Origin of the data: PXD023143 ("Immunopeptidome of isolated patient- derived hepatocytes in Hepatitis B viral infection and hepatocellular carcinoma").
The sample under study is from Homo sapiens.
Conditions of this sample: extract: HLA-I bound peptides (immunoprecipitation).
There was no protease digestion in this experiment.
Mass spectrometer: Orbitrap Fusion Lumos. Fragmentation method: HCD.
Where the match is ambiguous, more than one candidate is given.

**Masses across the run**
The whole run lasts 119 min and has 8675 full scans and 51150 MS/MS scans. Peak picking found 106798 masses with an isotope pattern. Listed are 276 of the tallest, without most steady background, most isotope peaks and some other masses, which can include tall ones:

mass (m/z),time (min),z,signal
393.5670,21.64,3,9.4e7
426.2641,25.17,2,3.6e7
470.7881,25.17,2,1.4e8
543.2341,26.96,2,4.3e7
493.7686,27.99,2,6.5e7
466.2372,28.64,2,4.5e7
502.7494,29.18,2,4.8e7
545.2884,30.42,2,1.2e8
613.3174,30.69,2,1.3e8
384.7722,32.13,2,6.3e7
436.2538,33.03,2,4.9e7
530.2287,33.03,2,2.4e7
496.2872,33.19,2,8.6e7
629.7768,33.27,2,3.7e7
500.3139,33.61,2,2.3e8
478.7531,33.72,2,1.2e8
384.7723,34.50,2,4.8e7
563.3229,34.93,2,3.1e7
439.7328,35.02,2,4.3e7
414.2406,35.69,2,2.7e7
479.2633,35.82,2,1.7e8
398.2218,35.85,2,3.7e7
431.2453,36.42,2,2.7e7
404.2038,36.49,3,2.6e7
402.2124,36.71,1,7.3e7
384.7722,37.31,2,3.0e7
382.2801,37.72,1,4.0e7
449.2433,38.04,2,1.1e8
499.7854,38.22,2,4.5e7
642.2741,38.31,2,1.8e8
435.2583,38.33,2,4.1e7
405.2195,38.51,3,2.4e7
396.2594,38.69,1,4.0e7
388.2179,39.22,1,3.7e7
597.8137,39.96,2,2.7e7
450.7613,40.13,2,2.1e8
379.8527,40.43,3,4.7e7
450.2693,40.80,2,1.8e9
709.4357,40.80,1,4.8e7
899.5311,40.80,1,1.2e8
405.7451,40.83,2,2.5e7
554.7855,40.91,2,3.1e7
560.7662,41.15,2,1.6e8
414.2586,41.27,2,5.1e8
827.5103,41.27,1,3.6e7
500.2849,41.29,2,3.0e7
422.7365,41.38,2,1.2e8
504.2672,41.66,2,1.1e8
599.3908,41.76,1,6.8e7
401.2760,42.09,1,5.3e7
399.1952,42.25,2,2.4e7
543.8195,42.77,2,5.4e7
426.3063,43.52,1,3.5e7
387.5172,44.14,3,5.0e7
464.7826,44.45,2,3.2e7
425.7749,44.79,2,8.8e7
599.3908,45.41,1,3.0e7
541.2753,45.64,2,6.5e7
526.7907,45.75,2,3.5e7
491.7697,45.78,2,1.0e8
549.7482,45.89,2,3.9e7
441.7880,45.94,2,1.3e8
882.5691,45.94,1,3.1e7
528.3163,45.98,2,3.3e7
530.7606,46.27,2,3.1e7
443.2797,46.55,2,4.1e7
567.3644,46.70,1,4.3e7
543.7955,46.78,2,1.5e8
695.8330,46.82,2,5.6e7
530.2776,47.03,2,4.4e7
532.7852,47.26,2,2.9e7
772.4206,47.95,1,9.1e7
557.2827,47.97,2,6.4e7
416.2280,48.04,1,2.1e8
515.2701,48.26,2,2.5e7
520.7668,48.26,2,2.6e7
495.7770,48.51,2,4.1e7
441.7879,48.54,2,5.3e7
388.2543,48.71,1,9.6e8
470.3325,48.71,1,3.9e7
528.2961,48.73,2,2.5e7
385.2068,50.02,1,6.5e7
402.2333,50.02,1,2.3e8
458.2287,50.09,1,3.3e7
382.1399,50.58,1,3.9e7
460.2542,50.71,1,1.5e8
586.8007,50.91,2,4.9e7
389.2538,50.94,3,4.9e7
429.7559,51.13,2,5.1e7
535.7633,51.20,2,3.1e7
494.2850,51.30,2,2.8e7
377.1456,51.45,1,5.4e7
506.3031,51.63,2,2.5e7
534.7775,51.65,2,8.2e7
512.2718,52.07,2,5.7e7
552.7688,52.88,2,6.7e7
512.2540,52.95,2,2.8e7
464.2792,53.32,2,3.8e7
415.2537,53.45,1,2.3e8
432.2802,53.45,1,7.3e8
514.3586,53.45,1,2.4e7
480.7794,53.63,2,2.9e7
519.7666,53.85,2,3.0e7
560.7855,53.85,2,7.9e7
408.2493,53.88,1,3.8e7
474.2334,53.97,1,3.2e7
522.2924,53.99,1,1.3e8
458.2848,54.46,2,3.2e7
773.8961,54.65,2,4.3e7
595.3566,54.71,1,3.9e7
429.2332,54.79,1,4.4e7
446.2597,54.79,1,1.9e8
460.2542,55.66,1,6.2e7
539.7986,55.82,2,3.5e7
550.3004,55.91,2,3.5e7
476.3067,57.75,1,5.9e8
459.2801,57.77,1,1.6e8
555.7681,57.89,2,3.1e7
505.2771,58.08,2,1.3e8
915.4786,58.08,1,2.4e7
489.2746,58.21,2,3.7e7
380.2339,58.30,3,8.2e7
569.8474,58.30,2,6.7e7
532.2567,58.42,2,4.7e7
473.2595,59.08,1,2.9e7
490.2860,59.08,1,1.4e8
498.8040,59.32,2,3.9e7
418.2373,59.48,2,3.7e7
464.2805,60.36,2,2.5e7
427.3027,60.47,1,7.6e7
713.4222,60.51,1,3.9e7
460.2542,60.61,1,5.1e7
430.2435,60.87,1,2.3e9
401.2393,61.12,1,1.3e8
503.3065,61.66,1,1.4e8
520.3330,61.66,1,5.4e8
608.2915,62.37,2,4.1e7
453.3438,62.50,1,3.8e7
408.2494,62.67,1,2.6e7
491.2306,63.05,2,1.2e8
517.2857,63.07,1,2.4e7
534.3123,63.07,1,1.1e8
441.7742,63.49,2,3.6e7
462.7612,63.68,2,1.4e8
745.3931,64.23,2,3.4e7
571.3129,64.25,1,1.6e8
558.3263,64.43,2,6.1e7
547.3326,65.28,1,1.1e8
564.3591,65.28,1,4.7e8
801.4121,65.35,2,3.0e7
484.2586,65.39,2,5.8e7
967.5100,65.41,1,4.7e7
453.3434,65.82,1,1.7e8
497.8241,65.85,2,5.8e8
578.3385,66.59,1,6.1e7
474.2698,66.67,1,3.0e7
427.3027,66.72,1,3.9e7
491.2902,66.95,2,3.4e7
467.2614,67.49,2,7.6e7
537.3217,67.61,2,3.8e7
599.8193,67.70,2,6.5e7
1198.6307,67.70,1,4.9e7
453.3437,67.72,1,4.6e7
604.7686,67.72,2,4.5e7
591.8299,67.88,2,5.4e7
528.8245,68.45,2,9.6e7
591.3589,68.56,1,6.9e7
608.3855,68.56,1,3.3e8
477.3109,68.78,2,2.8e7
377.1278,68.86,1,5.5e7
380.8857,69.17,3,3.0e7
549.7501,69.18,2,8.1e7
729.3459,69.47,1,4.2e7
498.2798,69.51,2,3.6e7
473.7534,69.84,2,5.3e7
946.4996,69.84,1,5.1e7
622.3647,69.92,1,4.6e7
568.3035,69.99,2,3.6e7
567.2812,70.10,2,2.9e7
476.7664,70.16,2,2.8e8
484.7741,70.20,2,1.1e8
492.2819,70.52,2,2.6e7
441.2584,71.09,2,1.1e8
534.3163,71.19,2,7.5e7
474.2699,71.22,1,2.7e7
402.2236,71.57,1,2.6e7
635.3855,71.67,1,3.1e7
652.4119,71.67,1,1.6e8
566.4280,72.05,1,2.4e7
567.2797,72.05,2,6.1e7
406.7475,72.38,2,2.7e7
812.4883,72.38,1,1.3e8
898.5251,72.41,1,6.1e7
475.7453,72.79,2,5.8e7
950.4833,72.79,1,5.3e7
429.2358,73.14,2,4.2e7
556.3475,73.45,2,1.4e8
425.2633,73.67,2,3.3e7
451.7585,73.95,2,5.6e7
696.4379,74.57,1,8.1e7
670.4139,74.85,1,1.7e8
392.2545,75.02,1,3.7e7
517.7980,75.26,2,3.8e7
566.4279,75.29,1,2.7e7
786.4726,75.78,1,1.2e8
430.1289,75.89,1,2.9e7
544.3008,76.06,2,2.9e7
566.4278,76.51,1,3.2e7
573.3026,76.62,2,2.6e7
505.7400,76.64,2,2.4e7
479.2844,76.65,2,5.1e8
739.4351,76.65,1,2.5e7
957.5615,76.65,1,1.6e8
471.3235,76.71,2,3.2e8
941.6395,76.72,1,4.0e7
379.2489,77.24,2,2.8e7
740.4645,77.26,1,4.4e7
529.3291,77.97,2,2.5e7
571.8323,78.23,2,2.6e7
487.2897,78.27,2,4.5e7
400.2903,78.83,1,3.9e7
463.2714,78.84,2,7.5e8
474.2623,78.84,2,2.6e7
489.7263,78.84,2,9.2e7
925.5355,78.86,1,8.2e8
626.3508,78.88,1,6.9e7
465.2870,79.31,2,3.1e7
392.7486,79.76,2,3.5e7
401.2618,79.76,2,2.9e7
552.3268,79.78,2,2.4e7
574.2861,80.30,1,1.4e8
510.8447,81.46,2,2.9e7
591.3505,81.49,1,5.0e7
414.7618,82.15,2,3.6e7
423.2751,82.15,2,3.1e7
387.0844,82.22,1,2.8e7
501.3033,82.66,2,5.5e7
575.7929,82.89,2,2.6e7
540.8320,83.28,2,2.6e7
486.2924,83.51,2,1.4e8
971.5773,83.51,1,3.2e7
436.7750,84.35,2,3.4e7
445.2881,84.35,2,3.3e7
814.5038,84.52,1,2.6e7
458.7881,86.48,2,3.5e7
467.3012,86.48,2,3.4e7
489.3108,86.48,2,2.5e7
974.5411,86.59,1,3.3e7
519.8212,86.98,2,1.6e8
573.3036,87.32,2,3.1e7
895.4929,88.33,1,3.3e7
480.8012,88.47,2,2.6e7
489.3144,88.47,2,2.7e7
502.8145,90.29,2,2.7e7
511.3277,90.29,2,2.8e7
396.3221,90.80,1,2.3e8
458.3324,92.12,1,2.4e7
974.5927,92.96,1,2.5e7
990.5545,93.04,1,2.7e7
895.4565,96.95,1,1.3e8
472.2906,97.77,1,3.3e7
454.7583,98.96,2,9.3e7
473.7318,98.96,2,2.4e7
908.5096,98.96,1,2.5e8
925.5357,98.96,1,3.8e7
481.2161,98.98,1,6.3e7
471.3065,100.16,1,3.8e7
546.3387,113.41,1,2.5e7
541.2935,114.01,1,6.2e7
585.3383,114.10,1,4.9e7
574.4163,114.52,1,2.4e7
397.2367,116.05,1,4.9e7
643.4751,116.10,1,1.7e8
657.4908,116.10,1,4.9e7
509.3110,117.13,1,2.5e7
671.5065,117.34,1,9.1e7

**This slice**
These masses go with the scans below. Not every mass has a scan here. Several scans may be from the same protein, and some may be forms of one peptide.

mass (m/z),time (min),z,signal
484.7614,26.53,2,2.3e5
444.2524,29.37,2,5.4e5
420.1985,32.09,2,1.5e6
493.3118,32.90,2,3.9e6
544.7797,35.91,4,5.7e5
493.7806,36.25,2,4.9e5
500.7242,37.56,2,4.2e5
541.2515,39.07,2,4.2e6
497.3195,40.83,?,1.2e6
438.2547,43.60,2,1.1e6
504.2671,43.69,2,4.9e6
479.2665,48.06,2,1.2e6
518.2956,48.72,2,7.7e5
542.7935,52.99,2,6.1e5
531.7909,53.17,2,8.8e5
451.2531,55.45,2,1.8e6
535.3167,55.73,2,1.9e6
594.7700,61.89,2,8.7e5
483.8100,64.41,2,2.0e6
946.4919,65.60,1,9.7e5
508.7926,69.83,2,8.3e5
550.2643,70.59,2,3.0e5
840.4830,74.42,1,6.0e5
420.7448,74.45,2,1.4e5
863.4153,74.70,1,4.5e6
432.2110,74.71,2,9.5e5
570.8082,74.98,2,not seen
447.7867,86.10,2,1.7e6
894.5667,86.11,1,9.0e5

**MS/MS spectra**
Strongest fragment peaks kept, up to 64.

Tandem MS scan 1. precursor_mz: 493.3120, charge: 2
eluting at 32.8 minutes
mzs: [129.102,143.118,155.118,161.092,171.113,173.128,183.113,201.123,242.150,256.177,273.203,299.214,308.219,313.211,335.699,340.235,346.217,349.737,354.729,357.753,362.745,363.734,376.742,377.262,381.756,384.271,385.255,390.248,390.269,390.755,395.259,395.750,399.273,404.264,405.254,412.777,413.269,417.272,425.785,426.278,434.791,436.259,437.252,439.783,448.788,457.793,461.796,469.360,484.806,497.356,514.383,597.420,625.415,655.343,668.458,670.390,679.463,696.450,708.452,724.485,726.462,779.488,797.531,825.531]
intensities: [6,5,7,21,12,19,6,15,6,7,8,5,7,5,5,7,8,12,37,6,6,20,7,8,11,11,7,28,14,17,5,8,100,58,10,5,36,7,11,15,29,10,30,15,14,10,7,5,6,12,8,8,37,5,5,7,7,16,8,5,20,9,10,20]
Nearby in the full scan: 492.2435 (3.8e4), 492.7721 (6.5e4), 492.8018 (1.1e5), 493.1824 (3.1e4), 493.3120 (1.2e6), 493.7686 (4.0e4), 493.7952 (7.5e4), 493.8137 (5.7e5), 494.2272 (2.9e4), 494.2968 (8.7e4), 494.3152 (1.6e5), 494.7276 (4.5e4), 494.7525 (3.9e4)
Fragment matches:
161.09 y(2)
256.18 b(2)
384.27 b(3)
497.36 b(4)
625.42 b(5)
313.21 b(5)²⁺
726.46 b(6)
363.73 b(6)²⁺
825.53 b(7)
413.27 b(7)²⁺
448.79 b(8)²⁺
242.15 y(3)-H2O
708.45 b(6)-H2O
354.73 b(6)-H2O²⁺
404.26 b(7)-H2O²⁺
439.78 b(8)-H2O²⁺
469.36 a(4)
597.42 a(5)
797.53 a(7)
Putative IDs: {"RVKIQTVAA": "high, 99%"}
From: Cullin-3 (CUL3, Q13618)

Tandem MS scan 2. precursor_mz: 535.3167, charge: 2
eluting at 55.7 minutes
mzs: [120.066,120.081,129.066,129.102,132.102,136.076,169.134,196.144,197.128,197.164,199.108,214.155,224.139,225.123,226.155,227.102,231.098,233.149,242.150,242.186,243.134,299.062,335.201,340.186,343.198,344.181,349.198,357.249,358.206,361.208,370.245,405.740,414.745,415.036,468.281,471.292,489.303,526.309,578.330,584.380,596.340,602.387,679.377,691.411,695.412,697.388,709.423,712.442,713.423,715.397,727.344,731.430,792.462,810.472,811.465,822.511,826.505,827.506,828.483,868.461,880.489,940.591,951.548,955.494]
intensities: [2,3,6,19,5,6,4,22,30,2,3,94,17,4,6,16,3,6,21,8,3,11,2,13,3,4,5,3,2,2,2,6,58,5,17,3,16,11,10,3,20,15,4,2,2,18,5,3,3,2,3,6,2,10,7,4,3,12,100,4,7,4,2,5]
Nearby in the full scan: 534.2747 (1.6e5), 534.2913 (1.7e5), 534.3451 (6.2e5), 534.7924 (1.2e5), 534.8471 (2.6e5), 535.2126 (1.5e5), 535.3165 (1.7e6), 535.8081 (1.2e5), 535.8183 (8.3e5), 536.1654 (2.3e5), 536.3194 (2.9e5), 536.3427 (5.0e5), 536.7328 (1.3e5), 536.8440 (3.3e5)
Fragment matches:
132.10 y(1)
233.15 y(2)
361.21 y(3)
489.30 y(4)
602.39 y(5)
731.43 y(6)
828.48 y(7)
414.75 y(7)²⁺
242.15 b(2)
709.42 b(6)
343.20 y(3)-H2O
344.18 y(3)-NH3
471.29 y(4)-H2O
584.38 y(5)-H2O
713.42 y(6)-H2O
810.47 y(7)-H2O
405.74 y(7)-H2O²⁺
224.14 b(2)-H2O
225.12 b(2)-NH3
691.41 b(6)-H2O
214.16 a(2)
526.31 parent-H2O²⁺
199.11 int(PE-CO)
227.10 int(PE)
242.19 int(IK)
243.13 int(EI)
340.19 int(IPE)
358.21 int(KQT)
370.25 int(IKQ)
468.28 int(PEIK)
596.34 int(PEIKQ)
697.39 int(PEIKQT)
Putative IDs: {"QIPEIKQTL": "high, 99%"}
From: Prefoldin subunit 3 (VBP1, P61758)

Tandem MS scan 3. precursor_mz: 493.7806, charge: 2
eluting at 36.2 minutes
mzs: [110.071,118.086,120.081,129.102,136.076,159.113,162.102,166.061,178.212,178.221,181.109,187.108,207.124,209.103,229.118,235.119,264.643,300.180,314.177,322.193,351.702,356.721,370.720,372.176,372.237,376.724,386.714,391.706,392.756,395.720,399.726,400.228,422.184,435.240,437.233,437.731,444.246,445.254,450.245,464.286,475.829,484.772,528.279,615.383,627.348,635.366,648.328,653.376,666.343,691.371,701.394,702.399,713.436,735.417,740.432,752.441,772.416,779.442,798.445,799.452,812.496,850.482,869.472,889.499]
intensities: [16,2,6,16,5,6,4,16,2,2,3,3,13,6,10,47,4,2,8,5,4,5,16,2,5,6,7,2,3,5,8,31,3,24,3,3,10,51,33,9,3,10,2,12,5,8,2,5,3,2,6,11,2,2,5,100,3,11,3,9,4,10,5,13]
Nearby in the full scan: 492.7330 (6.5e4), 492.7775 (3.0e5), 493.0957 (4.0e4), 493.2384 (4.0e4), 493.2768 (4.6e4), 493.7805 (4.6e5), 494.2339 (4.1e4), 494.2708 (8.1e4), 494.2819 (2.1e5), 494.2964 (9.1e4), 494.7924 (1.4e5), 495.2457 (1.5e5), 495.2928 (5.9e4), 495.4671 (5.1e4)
Fragment matches:
118.09 y(1)
615.38 y(5)
752.44 y(6)
376.72 y(6)²⁺
889.50 y(7)
445.25 y(7)²⁺
235.12 b(2)
372.18 b(3)
528.28 b(4)
264.64 b(4)²⁺
627.35 b(5)
314.18 b(5)²⁺
740.43 b(6)
370.72 b(6)²⁺
869.47 b(7)
435.24 b(7)²⁺
229.12 y(2)-H2O
735.42 y(6)-NH3
207.12 a(2)
484.77 parent-H2O²⁺
110.07 immonium H
Putative IDs: {"PHHRVIEV": "high, 99%"}
From: BOS complex subunit NOMO1 (NOMO1, Q15155) (or a close relative)

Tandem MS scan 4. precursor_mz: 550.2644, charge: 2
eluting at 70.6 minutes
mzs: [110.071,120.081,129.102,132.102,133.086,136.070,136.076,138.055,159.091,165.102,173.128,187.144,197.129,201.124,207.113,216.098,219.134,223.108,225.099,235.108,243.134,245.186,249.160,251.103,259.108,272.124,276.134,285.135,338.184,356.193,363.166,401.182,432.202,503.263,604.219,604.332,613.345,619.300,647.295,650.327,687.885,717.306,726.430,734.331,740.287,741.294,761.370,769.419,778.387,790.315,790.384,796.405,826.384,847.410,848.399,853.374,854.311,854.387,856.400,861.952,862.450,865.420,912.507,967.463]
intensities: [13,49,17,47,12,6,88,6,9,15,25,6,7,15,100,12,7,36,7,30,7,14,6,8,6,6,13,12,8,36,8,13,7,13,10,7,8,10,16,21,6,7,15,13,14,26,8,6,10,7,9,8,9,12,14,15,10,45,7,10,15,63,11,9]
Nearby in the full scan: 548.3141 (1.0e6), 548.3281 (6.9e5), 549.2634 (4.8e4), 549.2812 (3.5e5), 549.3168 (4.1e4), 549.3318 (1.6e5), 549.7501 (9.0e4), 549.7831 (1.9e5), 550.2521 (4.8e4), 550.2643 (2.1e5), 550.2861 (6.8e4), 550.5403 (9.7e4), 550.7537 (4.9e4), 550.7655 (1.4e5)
Fragment matches:
132.10 y(1)
219.13 y(2)
356.19 y(3)
503.26 y(4)
650.33 y(5)
778.39 y(6)
865.42 y(7)
235.11 b(2)
201.12 y(2)-H2O
338.18 y(3)-H2O
847.41 y(7)-H2O
848.40 y(7)-NH3
207.11 a(2)
216.10 int(SQ)
223.11 int(YS-CO)
225.10 int(HS)
251.10 int(YS)
276.13 int(QF)
285.14 int(FH)
363.17 int(SQF)
432.20 int(FFH)
110.07 immonium H
120.08 immonium F
136.08 immonium Y
Putative IDs: {"AYSQFFHSL": "high, 99%"}
From: Zinc finger and BTB domain-containing protein 47 (ZBTB47, Q9UFB7)

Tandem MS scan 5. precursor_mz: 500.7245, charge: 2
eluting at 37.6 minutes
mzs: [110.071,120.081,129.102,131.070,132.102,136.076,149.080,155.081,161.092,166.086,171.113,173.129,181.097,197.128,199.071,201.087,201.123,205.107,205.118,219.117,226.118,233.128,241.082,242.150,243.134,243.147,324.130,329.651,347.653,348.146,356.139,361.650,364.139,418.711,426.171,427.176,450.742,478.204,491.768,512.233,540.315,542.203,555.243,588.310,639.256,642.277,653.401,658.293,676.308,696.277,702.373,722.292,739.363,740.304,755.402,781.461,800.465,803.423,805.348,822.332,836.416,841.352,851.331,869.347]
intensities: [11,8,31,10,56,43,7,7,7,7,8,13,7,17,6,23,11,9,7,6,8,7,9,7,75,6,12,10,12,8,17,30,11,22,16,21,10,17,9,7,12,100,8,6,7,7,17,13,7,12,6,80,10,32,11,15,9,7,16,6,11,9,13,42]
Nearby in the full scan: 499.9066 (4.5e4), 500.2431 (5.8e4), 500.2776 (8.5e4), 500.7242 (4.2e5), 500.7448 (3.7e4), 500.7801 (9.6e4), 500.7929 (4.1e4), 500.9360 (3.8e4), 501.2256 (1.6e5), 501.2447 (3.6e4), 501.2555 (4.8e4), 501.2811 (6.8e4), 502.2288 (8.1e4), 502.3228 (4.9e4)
Fragment matches:
132.10 y(1)
356.14 b(3)
427.18 b(4)
542.20 b(5)
639.26 b(6)
740.30 b(7)
869.35 b(8)
243.13 y(2)-H2O
155.08 b(2)-CH4SO
478.20 b(5)-CH4SO
676.31 b(7)-CH4SO
722.29 b(7)-H2O
361.65 b(7)-H2O²⁺
805.35 b(8)-CH4SO
851.33 b(8)-H2O
426.17 b(8)-H2O²⁺
841.35 a(8)
324.13 int(HAD)
110.07 immonium H
Putative IDs: {"M[Oxidation]AHADPTEL": "high, 99%"}
From: Gamma-tubulin complex component 2 (TUBGCP2, Q9BSJ2)

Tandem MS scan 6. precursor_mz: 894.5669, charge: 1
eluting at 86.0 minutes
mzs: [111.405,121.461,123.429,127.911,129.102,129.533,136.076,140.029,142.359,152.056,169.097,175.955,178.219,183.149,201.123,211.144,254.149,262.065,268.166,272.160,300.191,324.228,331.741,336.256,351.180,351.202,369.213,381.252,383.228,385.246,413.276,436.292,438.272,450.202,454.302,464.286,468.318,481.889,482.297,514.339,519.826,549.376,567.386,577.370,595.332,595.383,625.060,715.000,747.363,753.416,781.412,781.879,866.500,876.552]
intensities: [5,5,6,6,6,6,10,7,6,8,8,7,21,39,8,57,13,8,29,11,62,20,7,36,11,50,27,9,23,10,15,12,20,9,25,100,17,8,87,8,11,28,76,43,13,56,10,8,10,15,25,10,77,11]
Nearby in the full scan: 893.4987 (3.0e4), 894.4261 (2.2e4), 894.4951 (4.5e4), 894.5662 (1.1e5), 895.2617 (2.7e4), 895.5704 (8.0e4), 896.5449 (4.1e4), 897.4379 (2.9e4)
Fragment matches:
300.19 y(3)
413.28 y(4)
211.14 b(2)
324.23 b(3)
381.25 b(4)
482.30 b(5)
595.38 b(6)
464.29 b(5)-H2O
577.37 b(6)-H2O
183.15 a(2)
454.30 a(5)
567.39 a(6)
876.55 parent-H2O
254.15 int(IGT-H2O)
268.17 int(PIG)
272.16 int(IGT)
369.21 int(PIGT)
385.25 int(IGTL)
Putative IDs: {"LPIGTLPLA": "high, 98%"}
From: Gamma-tubulin complex component 2 (TUBGCP2, Q9BSJ2)

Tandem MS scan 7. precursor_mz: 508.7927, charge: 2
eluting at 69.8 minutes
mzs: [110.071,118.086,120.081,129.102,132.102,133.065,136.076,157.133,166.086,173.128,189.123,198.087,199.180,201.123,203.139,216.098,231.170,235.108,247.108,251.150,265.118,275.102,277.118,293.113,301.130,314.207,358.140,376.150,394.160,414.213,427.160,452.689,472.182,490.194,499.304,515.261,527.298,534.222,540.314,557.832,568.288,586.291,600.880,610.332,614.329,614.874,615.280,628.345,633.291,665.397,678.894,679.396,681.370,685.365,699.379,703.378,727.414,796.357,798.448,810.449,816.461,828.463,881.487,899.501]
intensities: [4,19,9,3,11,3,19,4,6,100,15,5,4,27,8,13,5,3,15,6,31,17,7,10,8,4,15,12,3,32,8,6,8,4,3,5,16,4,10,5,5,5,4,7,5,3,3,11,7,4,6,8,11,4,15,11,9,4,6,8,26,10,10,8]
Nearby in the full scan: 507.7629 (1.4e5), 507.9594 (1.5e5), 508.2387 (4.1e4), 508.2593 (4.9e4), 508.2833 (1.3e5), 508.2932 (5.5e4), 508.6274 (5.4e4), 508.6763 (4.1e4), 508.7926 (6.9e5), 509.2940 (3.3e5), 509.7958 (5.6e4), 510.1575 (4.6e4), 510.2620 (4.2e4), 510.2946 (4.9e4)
Fragment matches:
118.09 y(1)
189.12 y(2)
540.31 y(5)
703.38 y(6)
816.46 y(7)
201.12 b(2)
314.21 b(3)
614.33 b(5)
727.41 b(6)
828.46 b(7)
899.50 b(8)
685.37 y(6)-H2O
798.45 y(7)-H2O
810.45 b(7)-H2O
881.49 b(8)-H2O
173.13 a(2)
251.15 int(HL)
301.13 int(YH)
414.21 int(LYH)
515.26 int(YHLT)
527.30 int(LLYH)
110.07 immonium H
136.08 immonium Y
Putative IDs: {"SLLYHLTAV": "high, 99%"}
From: IgG receptor FcRn large subunit p51 (FCGRT, P55899)

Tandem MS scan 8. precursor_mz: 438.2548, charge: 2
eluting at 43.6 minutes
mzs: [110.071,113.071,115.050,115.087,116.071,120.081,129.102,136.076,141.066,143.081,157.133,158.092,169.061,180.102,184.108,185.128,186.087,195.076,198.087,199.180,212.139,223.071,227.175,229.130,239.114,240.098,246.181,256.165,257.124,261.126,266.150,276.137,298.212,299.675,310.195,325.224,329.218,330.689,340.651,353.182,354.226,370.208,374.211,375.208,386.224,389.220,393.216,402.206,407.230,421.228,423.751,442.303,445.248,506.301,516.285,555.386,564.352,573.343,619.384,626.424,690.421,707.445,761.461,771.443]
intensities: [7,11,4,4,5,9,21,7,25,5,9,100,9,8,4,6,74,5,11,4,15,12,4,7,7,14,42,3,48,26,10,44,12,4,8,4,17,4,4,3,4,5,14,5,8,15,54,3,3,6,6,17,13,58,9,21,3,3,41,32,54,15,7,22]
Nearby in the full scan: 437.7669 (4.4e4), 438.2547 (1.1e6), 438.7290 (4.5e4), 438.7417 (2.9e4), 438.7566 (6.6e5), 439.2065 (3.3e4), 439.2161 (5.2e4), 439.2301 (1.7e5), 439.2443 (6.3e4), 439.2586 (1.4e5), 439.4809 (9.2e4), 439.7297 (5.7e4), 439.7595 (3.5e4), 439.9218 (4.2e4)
Fragment matches:
246.18 y(2)
393.22 y(3)
506.30 y(4)
619.38 y(5)
310.20 y(5)²⁺
690.42 y(6)
761.46 y(7)
186.09 b(2)
257.12 b(3)
370.21 b(4)
329.22 y(3)-CH4SO
375.21 y(3)-H2O
442.30 y(4)-CH4SO
555.39 y(5)-CH4SO
626.42 y(6)-CH4SO
169.06 b(2)-NH3
239.11 b(3)-H2O
240.10 b(3)-NH3
353.18 b(4)-NH3
158.09 a(2)
229.13 a(3)
115.09 int(AA-CO)
143.08 int(AA)
157.13 int(AI-CO)
185.13 int(AI)
199.18 int(II-CO)
227.18 int(II)
256.17 int(AAI)
261.13 int(IM[Oxidation])
276.14 int(M[Oxidation]K)
298.21 int(AII)
374.21 int(IIM[Oxidation])
389.22 int(IM[Oxidation]K)
445.25 int(AIIM[Oxidation])
Putative IDs: {"NAAIIM[Oxidation]KV": "high, 99%"}
From: Glia maturation factor gamma (GMFG, O60234)

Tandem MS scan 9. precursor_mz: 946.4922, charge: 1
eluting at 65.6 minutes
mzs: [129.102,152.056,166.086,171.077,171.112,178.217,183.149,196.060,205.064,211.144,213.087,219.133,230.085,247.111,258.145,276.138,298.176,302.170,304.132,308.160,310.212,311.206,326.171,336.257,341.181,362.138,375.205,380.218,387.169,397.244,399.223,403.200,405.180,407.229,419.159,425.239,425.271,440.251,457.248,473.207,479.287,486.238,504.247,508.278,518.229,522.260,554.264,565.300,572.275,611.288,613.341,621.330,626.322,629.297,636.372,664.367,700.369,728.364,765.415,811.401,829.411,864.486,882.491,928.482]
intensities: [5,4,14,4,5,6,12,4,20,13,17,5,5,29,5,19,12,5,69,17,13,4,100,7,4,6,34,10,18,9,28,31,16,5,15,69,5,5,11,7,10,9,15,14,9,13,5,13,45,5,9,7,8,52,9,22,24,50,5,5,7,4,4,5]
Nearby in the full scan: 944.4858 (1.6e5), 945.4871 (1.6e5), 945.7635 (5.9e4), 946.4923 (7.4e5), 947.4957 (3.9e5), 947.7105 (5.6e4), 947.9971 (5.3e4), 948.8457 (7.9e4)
Fragment matches:
219.13 y(2)
522.26 y(5)
621.33 y(6)
213.09 b(2)
326.17 b(3)
425.24 b(4)
572.28 b(5)
629.30 b(6)
728.36 b(7)
829.41 b(8)
504.25 y(5)-H2O
407.23 b(4)-H2O
508.28 b(5)-CH4SO
554.26 b(5)-H2O
565.30 b(6)-CH4SO
611.29 b(6)-H2O
664.37 b(7)-CH4SO
765.42 b(8)-CH4SO
811.40 b(8)-H2O
298.18 a(3)
397.24 a(4)
700.37 a(7)
882.49 parent-CH4SO
928.48 parent-H2O
183.15 int(PI-CO)
205.06 int(M[Oxidation]G)
211.14 int(PI)
247.11 int(VM[Oxidation])
258.15 int(GVT)
304.13 int(VM[Oxidation]G)
310.21 int(PIV)
403.20 int(VM[Oxidation]GV)
405.18 int(M[Oxidation]GVT)
457.25 int(PIVM[Oxidation])
613.34 int(PIVM[Oxidation]GV)
Putative IDs: {"DPIVM[Oxidation]GVTV": "high, 99%"}
From: Eukaryotic translation initiation factor 5B (EIF5B, O60841)

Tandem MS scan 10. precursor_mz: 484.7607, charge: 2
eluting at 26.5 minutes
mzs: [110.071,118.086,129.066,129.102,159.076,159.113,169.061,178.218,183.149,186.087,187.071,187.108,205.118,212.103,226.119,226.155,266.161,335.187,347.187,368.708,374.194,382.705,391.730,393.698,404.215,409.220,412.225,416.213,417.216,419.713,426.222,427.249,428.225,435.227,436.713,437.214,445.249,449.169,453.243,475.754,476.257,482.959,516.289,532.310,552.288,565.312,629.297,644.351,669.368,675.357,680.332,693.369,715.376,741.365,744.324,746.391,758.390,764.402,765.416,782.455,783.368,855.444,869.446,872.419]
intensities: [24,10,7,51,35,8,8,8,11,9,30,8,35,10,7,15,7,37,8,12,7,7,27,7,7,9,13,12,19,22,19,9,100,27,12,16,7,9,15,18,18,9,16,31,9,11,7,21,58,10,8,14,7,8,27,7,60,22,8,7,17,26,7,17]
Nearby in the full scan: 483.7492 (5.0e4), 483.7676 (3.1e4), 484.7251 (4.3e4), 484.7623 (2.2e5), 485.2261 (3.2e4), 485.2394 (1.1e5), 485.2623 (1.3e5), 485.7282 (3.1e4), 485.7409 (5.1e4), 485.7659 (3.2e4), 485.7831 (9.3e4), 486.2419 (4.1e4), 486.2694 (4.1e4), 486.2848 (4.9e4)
Fragment matches:
118.09 y(1)
205.12 y(2)
404.22 y(4)
532.31 y(5)
669.37 y(6)
335.19 y(6)²⁺
782.46 y(7)
391.73 y(7)²⁺
427.25 y(8)²⁺
187.07 b(2)
437.21 b(4)
565.31 b(5)
693.37 b(6)
347.19 b(6)²⁺
764.40 b(7)
382.71 b(7)²⁺
426.22 b(8)²⁺
187.11 y(2)-H2O
169.06 b(2)-H2O
675.36 b(6)-H2O
746.39 b(7)-H2O
374.19 b(7)-NH3²⁺
417.22 b(8)-H2O²⁺
159.08 a(2)
409.22 a(4)
475.75 parent-H2O²⁺
266.16 int(HK)
110.07 immonium H
476.26 parent-H2O²⁺ iso1
Putative IDs: {"DALHKQASV": "high, 99%"}
From: Microtubule-associated serine/threonine-protein kinase 4 (MAST4, O15021)

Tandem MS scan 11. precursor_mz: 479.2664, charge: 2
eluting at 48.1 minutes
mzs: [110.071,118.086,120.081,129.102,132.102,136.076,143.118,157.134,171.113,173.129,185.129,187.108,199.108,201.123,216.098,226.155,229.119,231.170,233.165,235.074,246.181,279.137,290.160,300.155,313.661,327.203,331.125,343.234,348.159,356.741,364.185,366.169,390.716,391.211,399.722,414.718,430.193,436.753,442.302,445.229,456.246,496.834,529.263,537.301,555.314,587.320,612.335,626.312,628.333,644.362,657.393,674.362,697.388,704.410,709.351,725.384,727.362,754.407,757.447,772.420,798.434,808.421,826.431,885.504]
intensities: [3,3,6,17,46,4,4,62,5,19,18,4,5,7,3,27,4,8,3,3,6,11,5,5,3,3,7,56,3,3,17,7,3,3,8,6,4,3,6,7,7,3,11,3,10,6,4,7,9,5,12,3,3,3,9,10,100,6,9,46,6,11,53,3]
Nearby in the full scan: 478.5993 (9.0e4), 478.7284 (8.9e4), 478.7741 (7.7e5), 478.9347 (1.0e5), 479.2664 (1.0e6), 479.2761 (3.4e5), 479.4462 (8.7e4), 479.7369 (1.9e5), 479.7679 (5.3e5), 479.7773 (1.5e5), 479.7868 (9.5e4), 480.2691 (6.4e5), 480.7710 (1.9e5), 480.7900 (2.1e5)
Fragment matches:
132.10 y(1)
231.17 y(2)
199.11 b(2)
327.20 b(3)
456.25 b(4)
555.31 b(5)
612.34 b(6)
727.36 b(7)
364.19 b(7)²⁺
826.43 b(8)
537.30 b(5)-H2O
709.35 b(7)-H2O
808.42 b(8)-H2O
171.11 a(2)
798.43 a(8)
626.31 int(PKEVGD)
Putative IDs: {"TPKEVGDVI": "high, 99%"}
From: Protein Aster-A (GRAMD1A, Q96CP6)

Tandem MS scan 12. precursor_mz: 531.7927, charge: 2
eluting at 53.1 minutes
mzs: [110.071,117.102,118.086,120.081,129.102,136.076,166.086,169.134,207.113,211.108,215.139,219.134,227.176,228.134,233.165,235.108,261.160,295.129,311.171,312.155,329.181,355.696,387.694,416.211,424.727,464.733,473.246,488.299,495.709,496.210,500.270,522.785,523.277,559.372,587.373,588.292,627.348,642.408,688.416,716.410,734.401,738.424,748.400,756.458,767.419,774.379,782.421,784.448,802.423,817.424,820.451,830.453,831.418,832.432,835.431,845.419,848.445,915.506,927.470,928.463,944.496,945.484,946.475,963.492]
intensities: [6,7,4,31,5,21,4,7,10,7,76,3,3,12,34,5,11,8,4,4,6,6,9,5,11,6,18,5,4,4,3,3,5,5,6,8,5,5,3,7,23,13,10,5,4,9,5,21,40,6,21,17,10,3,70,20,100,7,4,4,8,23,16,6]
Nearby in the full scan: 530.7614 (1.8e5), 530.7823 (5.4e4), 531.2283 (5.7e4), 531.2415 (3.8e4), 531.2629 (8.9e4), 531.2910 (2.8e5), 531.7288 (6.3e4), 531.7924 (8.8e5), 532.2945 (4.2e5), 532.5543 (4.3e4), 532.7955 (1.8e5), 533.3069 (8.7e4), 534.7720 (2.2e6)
Fragment matches:
118.09 y(1)
215.14 y(2)
329.18 y(3)
802.42 y(7)
915.51 y(8)
261.16 b(2)
488.30 b(4)
734.40 b(6)
848.45 b(7)
424.73 b(7)²⁺
311.17 y(3)-H2O
312.16 y(3)-NH3
738.42 y(7)-CH4SO
784.45 b(7)-CH4SO
831.42 b(7)-NH3
416.21 b(7)-NH3²⁺
928.46 b(8)-NH3
233.17 a(2)
820.45 a(7)
522.79 parent-H2O²⁺
523.28 parent-NH3²⁺
120.08 immonium F
Putative IDs: {"FLARVM[Oxidation]NPV": "high, 99%"}
From: Corticosteroid-binding globulin (SERPINA6, P08185)

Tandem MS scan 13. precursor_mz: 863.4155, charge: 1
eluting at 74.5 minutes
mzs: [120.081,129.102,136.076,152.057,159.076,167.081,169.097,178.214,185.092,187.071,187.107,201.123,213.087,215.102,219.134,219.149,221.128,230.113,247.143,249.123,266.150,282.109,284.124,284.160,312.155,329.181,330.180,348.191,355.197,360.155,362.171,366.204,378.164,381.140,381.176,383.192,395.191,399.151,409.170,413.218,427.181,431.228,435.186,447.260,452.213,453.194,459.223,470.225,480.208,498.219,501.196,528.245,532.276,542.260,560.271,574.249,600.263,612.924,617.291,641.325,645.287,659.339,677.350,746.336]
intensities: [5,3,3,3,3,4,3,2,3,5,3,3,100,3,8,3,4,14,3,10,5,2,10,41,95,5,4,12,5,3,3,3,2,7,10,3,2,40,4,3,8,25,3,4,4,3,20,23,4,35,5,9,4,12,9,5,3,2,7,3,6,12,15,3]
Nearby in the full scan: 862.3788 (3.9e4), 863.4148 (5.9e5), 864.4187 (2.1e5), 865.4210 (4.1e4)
Fragment matches:
219.13 y(2)
366.20 y(3)
677.35 y(6)
187.07 b(2)
284.12 b(3)
399.15 b(4)
498.22 b(5)
645.29 b(6)
746.34 b(7)
201.12 y(2)-H2O
348.19 y(3)-H2O
447.26 y(4)-H2O
659.34 y(6)-H2O
381.14 b(4)-H2O
480.21 b(5)-H2O
159.08 a(2)
470.23 a(5)
617.29 a(6)
312.16 int(PDV)
362.17 int(DVF)
383.19 int(APDV)
459.22 int(PDVF)
560.27 int(PDVFT)
120.08 immonium F
Putative IDs: {"DAPDVFTV": "high, 99%"}
From: Protein mono-ADP-ribosyltransferase PARP4 (PARP4, Q9UKK3)

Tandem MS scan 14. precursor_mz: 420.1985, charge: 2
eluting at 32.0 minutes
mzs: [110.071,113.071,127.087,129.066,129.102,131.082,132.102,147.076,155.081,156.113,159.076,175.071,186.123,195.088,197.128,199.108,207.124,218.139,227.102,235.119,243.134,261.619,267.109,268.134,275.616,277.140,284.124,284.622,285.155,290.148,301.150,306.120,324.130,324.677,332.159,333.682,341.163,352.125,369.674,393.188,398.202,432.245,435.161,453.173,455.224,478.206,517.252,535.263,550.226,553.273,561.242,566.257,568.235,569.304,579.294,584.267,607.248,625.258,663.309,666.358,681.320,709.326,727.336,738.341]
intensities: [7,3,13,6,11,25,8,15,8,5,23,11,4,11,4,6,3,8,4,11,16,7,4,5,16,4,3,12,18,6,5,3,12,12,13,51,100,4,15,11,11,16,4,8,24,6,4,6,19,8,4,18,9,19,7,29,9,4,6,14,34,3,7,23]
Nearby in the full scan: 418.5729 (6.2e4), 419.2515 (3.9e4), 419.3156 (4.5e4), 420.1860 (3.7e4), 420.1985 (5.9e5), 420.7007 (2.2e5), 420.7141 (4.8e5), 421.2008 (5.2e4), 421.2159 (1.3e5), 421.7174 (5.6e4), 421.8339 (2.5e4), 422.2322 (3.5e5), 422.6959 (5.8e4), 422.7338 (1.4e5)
Fragment matches:
132.10 y(1)
398.20 y(3)
455.22 y(4)
584.27 y(5)
681.32 y(6)
341.16 y(6)²⁺
738.34 y(7)
369.67 y(7)²⁺
159.08 b(2)
243.13 y(2)-H2O
566.26 y(5)-H2O
663.31 y(6)-H2O
332.16 y(6)-H2O²⁺
561.24 b(6)-H2O
131.08 a(2)
127.09 int(GP-CO)
155.08 int(GP)
195.09 int(GH)
199.11 int(PE-CO)
227.10 int(PE)
267.11 int(HE)
284.12 int(GPE)
306.12 int(EGH-H2O)
324.13 int(EGH)
453.17 int(EGHE)
550.23 int(PEGHE)
110.07 immonium H
Putative IDs: {"TGPEGHEL": "high, 99%"}
From: Dihydropyrimidinase (DPYS, Q14117)
Looks chimeric with: SSPHGKDL (2+), giving b(2) 175.07, y(4) 432.25, y(5) 569.30, y(6) 666.36, b(7) 709.33

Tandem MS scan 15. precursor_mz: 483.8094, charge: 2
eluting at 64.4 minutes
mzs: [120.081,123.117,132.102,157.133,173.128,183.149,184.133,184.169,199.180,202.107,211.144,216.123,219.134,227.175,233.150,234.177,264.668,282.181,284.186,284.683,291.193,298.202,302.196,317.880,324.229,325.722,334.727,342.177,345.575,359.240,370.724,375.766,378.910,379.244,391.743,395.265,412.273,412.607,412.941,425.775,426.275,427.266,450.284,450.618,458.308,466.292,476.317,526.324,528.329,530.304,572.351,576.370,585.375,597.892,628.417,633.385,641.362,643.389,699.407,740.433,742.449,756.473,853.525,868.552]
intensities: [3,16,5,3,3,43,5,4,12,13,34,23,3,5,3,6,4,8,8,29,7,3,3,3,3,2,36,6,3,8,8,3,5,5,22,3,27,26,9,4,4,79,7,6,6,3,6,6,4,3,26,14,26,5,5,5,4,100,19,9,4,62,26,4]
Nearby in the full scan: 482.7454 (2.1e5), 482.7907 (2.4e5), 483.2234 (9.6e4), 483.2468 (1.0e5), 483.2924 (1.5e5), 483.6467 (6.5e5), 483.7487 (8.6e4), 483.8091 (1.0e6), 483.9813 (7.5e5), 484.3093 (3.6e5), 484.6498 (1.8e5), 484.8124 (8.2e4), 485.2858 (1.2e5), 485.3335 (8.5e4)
Fragment matches:
132.10 y(1)
359.24 y(3)
458.31 y(4)
572.35 y(5)
643.39 y(6)
756.47 y(7)
853.53 y(8)
427.27 y(8)²⁺
211.14 b(2)
324.23 b(3)
395.27 b(4)
183.15 a(2)
282.18 int(PIA)
Putative IDs: {"LPIANVARI": "high, 99%"}
From: Nuclear transcription factor Y subunit beta (NFYB, P25208)

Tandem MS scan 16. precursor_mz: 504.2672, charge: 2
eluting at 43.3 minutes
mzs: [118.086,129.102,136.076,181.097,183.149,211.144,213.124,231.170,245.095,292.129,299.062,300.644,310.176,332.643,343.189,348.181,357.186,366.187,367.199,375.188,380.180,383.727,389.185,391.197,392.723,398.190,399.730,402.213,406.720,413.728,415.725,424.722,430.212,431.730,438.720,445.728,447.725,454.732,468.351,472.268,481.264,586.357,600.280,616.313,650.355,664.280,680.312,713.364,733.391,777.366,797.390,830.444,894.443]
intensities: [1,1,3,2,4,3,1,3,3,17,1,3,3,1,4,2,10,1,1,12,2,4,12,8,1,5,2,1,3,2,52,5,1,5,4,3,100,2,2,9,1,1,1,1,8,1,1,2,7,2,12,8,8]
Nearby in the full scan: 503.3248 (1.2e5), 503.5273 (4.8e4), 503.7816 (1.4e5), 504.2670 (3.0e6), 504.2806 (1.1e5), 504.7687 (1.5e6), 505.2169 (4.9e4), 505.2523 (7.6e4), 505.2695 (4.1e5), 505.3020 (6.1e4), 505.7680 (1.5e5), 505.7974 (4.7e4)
Fragment matches:
118.09 y(1)
231.17 y(2)
430.21 b(4)
777.37 b(7)
713.36 b(7)-CH4SO
472.27 parent-CH4SO²⁺
Putative IDs: {"MLANISM[Oxidation]LV": "low, 55%"}
From: Proton-coupled amino acid transporter 2 (SLC36A2, Q495M3), if the peptide is right

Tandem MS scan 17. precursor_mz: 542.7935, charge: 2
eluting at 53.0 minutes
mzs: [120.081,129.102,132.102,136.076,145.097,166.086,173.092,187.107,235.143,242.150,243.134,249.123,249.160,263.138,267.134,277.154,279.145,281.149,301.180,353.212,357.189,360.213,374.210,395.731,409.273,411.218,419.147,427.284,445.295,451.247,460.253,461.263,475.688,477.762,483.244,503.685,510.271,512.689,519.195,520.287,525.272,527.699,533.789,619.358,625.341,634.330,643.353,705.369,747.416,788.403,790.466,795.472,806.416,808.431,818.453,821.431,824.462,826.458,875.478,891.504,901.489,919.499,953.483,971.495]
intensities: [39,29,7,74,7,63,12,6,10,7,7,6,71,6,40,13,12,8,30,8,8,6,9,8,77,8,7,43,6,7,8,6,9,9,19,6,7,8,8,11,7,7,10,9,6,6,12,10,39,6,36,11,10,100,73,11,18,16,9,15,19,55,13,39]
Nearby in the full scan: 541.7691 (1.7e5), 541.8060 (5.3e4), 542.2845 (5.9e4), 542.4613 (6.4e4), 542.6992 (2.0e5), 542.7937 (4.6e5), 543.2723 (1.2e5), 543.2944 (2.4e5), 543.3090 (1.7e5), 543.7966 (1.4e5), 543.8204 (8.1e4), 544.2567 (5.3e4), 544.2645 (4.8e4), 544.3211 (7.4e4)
Fragment matches:
166.09 y(1)
267.13 y(2)
808.43 y(7)
971.50 y(8)
277.15 b(2)
520.29 b(4)
619.36 b(5)
747.42 b(6)
374.21 b(6)²⁺
818.45 b(7)
919.50 b(8)
460.25 b(8)²⁺
249.12 y(2)-H2O
953.48 y(8)-H2O
301.18 b(5)-H2O²⁺
901.49 b(8)-H2O
451.25 b(8)-H2O²⁺
249.16 a(2)
891.50 a(8)
533.79 parent-H2O²⁺
145.10 int(AT-CO)
173.09 int(AT)
120.08 immonium F
136.08 immonium Y
Putative IDs: {"LYSRVQATF": "high, 99%"}
From: F-box only protein 31 (FBXO31, Q5XUX0)

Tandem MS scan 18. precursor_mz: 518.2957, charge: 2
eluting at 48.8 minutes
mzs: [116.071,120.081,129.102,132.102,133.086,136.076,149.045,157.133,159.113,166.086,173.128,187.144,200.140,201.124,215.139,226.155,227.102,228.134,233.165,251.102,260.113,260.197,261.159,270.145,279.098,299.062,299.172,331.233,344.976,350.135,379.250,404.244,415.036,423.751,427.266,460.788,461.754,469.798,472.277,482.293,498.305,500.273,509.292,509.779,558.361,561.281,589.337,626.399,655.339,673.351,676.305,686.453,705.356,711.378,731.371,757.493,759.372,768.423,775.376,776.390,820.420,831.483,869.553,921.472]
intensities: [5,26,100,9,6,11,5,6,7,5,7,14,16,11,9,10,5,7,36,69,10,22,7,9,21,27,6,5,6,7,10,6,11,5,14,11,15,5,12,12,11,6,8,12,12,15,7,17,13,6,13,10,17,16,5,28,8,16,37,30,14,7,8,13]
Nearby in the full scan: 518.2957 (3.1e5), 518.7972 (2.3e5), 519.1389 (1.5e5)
Fragment matches:
132.10 y(1)
260.20 y(2)
331.23 y(3)
558.36 y(5)
686.45 y(6)
757.49 y(7)
379.25 y(7)²⁺
279.10 b(2)
350.14 b(3)
705.36 b(6)
776.39 b(7)
759.37 b(7)-NH3
251.10 a(2)
509.29 parent-H2O²⁺
509.78 parent-NH3²⁺
299.17 int(NLA)
427.27 int(AKNL)
136.08 immonium Y
Putative IDs: {"DYAKNLAKL": "high, 99%"}
From: Growth arrest-specific protein 7 (GAS7, O60861)

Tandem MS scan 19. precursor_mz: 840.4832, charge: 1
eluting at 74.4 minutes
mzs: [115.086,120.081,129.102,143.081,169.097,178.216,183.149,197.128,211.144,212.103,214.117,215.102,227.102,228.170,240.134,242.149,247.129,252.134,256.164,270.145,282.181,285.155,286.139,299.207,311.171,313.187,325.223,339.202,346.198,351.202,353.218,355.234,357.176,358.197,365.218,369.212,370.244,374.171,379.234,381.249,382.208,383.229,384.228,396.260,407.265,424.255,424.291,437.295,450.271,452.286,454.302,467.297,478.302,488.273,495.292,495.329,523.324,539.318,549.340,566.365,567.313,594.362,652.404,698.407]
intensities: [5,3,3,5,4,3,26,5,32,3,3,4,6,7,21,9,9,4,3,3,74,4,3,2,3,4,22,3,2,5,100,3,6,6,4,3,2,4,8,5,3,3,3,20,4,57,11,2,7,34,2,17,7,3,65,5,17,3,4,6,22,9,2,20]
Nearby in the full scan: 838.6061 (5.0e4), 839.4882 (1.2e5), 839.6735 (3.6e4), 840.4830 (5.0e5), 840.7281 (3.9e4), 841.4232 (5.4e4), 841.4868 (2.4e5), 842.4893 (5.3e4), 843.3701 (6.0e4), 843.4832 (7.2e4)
Fragment matches:
247.13 y(2)
346.20 y(3)
488.27 y(5)
698.41 y(7)
143.08 b(2)
240.13 b(3)
353.22 b(4)
424.26 b(5)
495.29 b(6)
594.36 b(7)
115.09 a(2)
325.22 a(4)
396.26 a(5)
467.30 a(6)
566.37 a(7)
242.15 int(AAV)
256.16 int(LAA)
282.18 int(APL)
286.14 int(AVD)
355.23 int(LAAV)
357.18 int(AAVD)
452.29 int(PLAAV)
567.31 int(PLAAVD)
Putative IDs: {"AAPLAAVDL": "high, 99%"}
From: Atrial natriuretic peptide receptor 1 (NPR1, P16066)

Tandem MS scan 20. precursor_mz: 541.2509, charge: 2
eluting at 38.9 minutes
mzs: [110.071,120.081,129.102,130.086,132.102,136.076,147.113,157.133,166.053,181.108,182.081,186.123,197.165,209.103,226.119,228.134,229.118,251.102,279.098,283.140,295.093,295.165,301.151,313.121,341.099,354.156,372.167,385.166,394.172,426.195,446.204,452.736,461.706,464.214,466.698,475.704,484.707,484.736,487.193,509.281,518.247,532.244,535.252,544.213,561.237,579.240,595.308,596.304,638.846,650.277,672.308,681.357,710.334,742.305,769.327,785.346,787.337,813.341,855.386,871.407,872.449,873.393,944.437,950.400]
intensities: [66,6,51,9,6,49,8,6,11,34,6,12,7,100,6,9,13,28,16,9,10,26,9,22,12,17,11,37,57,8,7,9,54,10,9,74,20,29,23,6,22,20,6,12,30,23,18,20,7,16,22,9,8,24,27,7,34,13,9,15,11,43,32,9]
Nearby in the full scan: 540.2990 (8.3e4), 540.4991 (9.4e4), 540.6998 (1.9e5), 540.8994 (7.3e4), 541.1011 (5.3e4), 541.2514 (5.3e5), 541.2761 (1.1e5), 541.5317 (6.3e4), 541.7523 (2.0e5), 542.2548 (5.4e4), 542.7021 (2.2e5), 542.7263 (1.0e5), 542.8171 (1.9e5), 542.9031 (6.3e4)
Fragment matches:
132.10 y(1)
295.17 y(2)
595.31 y(5)
710.33 y(6)
873.39 y(7)
944.44 y(8)
209.10 b(2)
372.17 b(3)
487.19 b(4)
544.21 b(5)
672.31 b(6)
787.34 b(7)
394.17 b(7)²⁺
950.40 b(8)
475.70 b(8)²⁺
855.39 y(7)-H2O
354.16 b(3)-H2O
769.33 b(7)-H2O
385.17 b(7)-H2O²⁺
466.70 b(8)-H2O²⁺
181.11 a(2)
532.24 parent-H2O²⁺
186.12 int(GK)
251.10 int(YD-CO)
279.10 int(YD)
301.15 int(DGK)
464.21 int(YDGK)
110.07 immonium H
136.08 immonium Y
Putative IDs: {"HAYDGKDYI": "high, 99%"}
From: Putative HLA class I histocompatibility antigen, alpha chain H (HLA-H, P01893) (or a close relative)

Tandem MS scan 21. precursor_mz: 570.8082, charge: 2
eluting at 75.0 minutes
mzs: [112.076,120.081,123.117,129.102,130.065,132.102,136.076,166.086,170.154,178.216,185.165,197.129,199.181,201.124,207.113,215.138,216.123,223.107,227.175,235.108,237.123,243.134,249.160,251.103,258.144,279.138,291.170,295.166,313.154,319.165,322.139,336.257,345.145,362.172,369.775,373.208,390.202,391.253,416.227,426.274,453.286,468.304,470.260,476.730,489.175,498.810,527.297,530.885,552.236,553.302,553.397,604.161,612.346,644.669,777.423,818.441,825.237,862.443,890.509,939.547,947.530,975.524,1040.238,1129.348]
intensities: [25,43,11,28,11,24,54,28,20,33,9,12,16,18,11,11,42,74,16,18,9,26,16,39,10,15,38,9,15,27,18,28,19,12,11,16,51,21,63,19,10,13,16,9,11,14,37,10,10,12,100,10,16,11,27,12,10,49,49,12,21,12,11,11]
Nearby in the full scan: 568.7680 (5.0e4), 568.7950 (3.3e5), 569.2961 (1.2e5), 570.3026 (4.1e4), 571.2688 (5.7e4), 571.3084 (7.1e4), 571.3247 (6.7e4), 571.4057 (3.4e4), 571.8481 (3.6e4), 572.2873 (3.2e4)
Fragment matches:
166.09 y(1)
777.42 y(6)
890.51 y(7)
527.30 y(8)²⁺
251.10 b(2)
862.44 b(7)
975.52 b(8)
223.11 a(2)
947.53 a(8)
120.08 immonium F
136.08 immonium Y
Putative IDs: {"SYILTHFIF": "fairly high, 85%"}
From: Polycystin family receptor for egg jelly (PKDREJ, Q9NTG1)

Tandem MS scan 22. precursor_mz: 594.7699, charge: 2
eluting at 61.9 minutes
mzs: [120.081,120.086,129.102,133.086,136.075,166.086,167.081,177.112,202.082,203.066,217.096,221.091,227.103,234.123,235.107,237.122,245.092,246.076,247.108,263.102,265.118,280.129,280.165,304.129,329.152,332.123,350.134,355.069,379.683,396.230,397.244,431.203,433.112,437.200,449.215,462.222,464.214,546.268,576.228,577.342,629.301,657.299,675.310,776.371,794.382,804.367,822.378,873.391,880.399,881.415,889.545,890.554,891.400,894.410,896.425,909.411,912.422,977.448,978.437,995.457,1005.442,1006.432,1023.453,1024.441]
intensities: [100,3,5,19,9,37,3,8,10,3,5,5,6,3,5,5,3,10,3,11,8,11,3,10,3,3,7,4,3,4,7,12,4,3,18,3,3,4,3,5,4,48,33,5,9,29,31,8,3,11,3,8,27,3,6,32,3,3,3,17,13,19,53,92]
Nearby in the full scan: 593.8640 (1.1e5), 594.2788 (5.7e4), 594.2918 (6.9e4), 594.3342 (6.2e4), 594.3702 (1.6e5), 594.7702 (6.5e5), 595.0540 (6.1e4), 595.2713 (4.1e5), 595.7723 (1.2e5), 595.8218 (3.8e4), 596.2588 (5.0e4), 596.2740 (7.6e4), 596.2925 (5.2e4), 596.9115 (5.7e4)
Fragment matches:
166.09 y(1)
280.13 y(2)
896.43 y(7)
449.22 b(3)
546.27 b(4)
675.31 b(5)
822.38 b(6)
909.41 b(7)
1023.45 b(8)
263.10 y(2)-NH3
350.13 y(3)-NH3
431.20 b(3)-H2O
657.30 b(5)-H2O
329.15 b(5)-H2O²⁺
804.37 b(6)-H2O
891.40 b(7)-H2O
1005.44 b(8)-H2O
1006.43 b(8)-NH3
265.12 a(2)
794.38 a(6)
881.42 a(7)
995.46 a(8)
202.08 int(SN)
217.10 int(FS-H2O)
227.10 int(PE)
235.11 int(FS)
120.08 immonium F
136.08 immonium Y
Putative IDs: {"EYRPEFSNF": "high, 99%"}
From: Protein mono-ADP-ribosyltransferase PARP4 (PARP4, Q9UKK3)

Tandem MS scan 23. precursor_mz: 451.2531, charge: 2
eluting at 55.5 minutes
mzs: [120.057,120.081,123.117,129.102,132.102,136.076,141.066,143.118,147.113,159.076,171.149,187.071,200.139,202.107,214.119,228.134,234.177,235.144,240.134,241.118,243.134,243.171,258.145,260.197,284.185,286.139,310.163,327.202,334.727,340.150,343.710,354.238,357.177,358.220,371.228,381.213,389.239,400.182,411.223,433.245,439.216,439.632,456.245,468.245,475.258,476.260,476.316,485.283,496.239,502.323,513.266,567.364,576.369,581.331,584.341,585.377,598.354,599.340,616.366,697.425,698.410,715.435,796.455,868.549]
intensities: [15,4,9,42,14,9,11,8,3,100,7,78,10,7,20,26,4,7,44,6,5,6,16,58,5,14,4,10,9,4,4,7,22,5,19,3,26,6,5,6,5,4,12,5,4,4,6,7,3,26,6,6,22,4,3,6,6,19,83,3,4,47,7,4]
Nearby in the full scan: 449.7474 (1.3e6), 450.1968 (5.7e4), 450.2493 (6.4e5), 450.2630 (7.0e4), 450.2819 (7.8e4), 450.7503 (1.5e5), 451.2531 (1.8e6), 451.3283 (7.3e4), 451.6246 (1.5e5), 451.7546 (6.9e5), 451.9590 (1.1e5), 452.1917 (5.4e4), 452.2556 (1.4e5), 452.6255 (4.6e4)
Fragment matches:
132.10 y(1)
260.20 y(2)
389.24 y(3)
502.32 y(4)
616.37 y(5)
715.44 y(6)
358.22 y(6)²⁺
187.07 b(2)
286.14 b(3)
400.18 b(4)
513.27 b(5)
243.17 y(2)-NH3
371.23 y(3)-H2O
598.35 y(5)-H2O
599.34 y(5)-NH3
697.43 y(6)-H2O
698.41 y(6)-NH3
496.24 b(5)-NH3
159.08 a(2)
258.15 a(3)
200.14 int(NL-CO)
214.12 int(VN)
228.13 int(NL)
243.13 int(LE)
327.20 int(VNL)
357.18 int(NLE)
456.25 int(VNLE)
Putative IDs: {"DAVNLEKI": "high, 99%"}
From: Serine/threonine-protein kinase SIK2 (SIK2, Q9H0K1)

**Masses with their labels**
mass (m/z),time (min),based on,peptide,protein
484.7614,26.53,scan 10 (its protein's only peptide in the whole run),DALHKQASV,MAST4 (rests on one peptide)
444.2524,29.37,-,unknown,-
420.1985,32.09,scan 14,TGPEGHEL,DPYS
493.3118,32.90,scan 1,RVKIQTVAA,CUL3
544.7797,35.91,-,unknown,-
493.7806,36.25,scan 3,PHHRVIEV,NOMO1 (or a close relative)
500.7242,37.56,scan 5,M[Oxidation]AHADPTEL,TUBGCP2
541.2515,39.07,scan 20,HAYDGKDYI,HLA-H (or a close relative)
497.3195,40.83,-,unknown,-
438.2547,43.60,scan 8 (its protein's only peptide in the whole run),NAAIIM[Oxidation]KV,GMFG (rests on one peptide)
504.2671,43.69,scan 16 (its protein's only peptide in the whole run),MLANISM[Oxidation]LV (uncertain),"SLC36A2, if the peptide is right (rests on one peptide)"
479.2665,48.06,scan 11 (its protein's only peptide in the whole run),TPKEVGDVI,GRAMD1A (rests on one peptide)
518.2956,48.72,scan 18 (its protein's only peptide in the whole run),DYAKNLAKL,GAS7 (rests on one peptide)
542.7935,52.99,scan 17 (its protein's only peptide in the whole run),LYSRVQATF,FBXO31 (rests on one peptide)
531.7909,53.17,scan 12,FLARVM[Oxidation]NPV,SERPINA6
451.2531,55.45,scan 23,DAVNLEKI,SIK2
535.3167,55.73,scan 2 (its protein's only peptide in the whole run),QIPEIKQTL,VBP1 (rests on one peptide)
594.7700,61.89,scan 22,EYRPEFSNF,PARP4
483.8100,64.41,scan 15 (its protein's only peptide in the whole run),LPIANVARI,NFYB (rests on one peptide)
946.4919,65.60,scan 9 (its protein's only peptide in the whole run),DPIVM[Oxidation]GVTV,EIF5B (rests on one peptide)
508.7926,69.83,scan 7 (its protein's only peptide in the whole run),SLLYHLTAV,FCGRT (rests on one peptide)
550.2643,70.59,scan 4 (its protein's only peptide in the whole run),AYSQFFHSL,ZBTB47 (rests on one peptide)
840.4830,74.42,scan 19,AAPLAAVDL,NPR1
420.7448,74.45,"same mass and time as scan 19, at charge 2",AAPLAAVDL,NPR1
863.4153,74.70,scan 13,DAPDVFTV,PARP4
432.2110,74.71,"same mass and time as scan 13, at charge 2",DAPDVFTV,PARP4
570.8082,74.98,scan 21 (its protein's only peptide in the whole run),SYILTHFIF,PKDREJ (rests on one peptide)
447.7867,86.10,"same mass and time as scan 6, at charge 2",LPIGTLPLA,TUBGCP2
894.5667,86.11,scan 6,LPIGTLPLA,TUBGCP2

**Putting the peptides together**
- Scans 5 and 6: 2 peptides of Gamma-tubulin complex component 2 (TUBGCP2, Q9BSJ2). These scans cover residues 203-211 and 600-608 of its 902 residues.
- Scans 13 and 22: 2 peptides of Protein mono-ADP-ribosyltransferase PARP4 (PARP4, Q9UKK3). These scans cover residues 584-592 and 709-716 of its 1724 residues.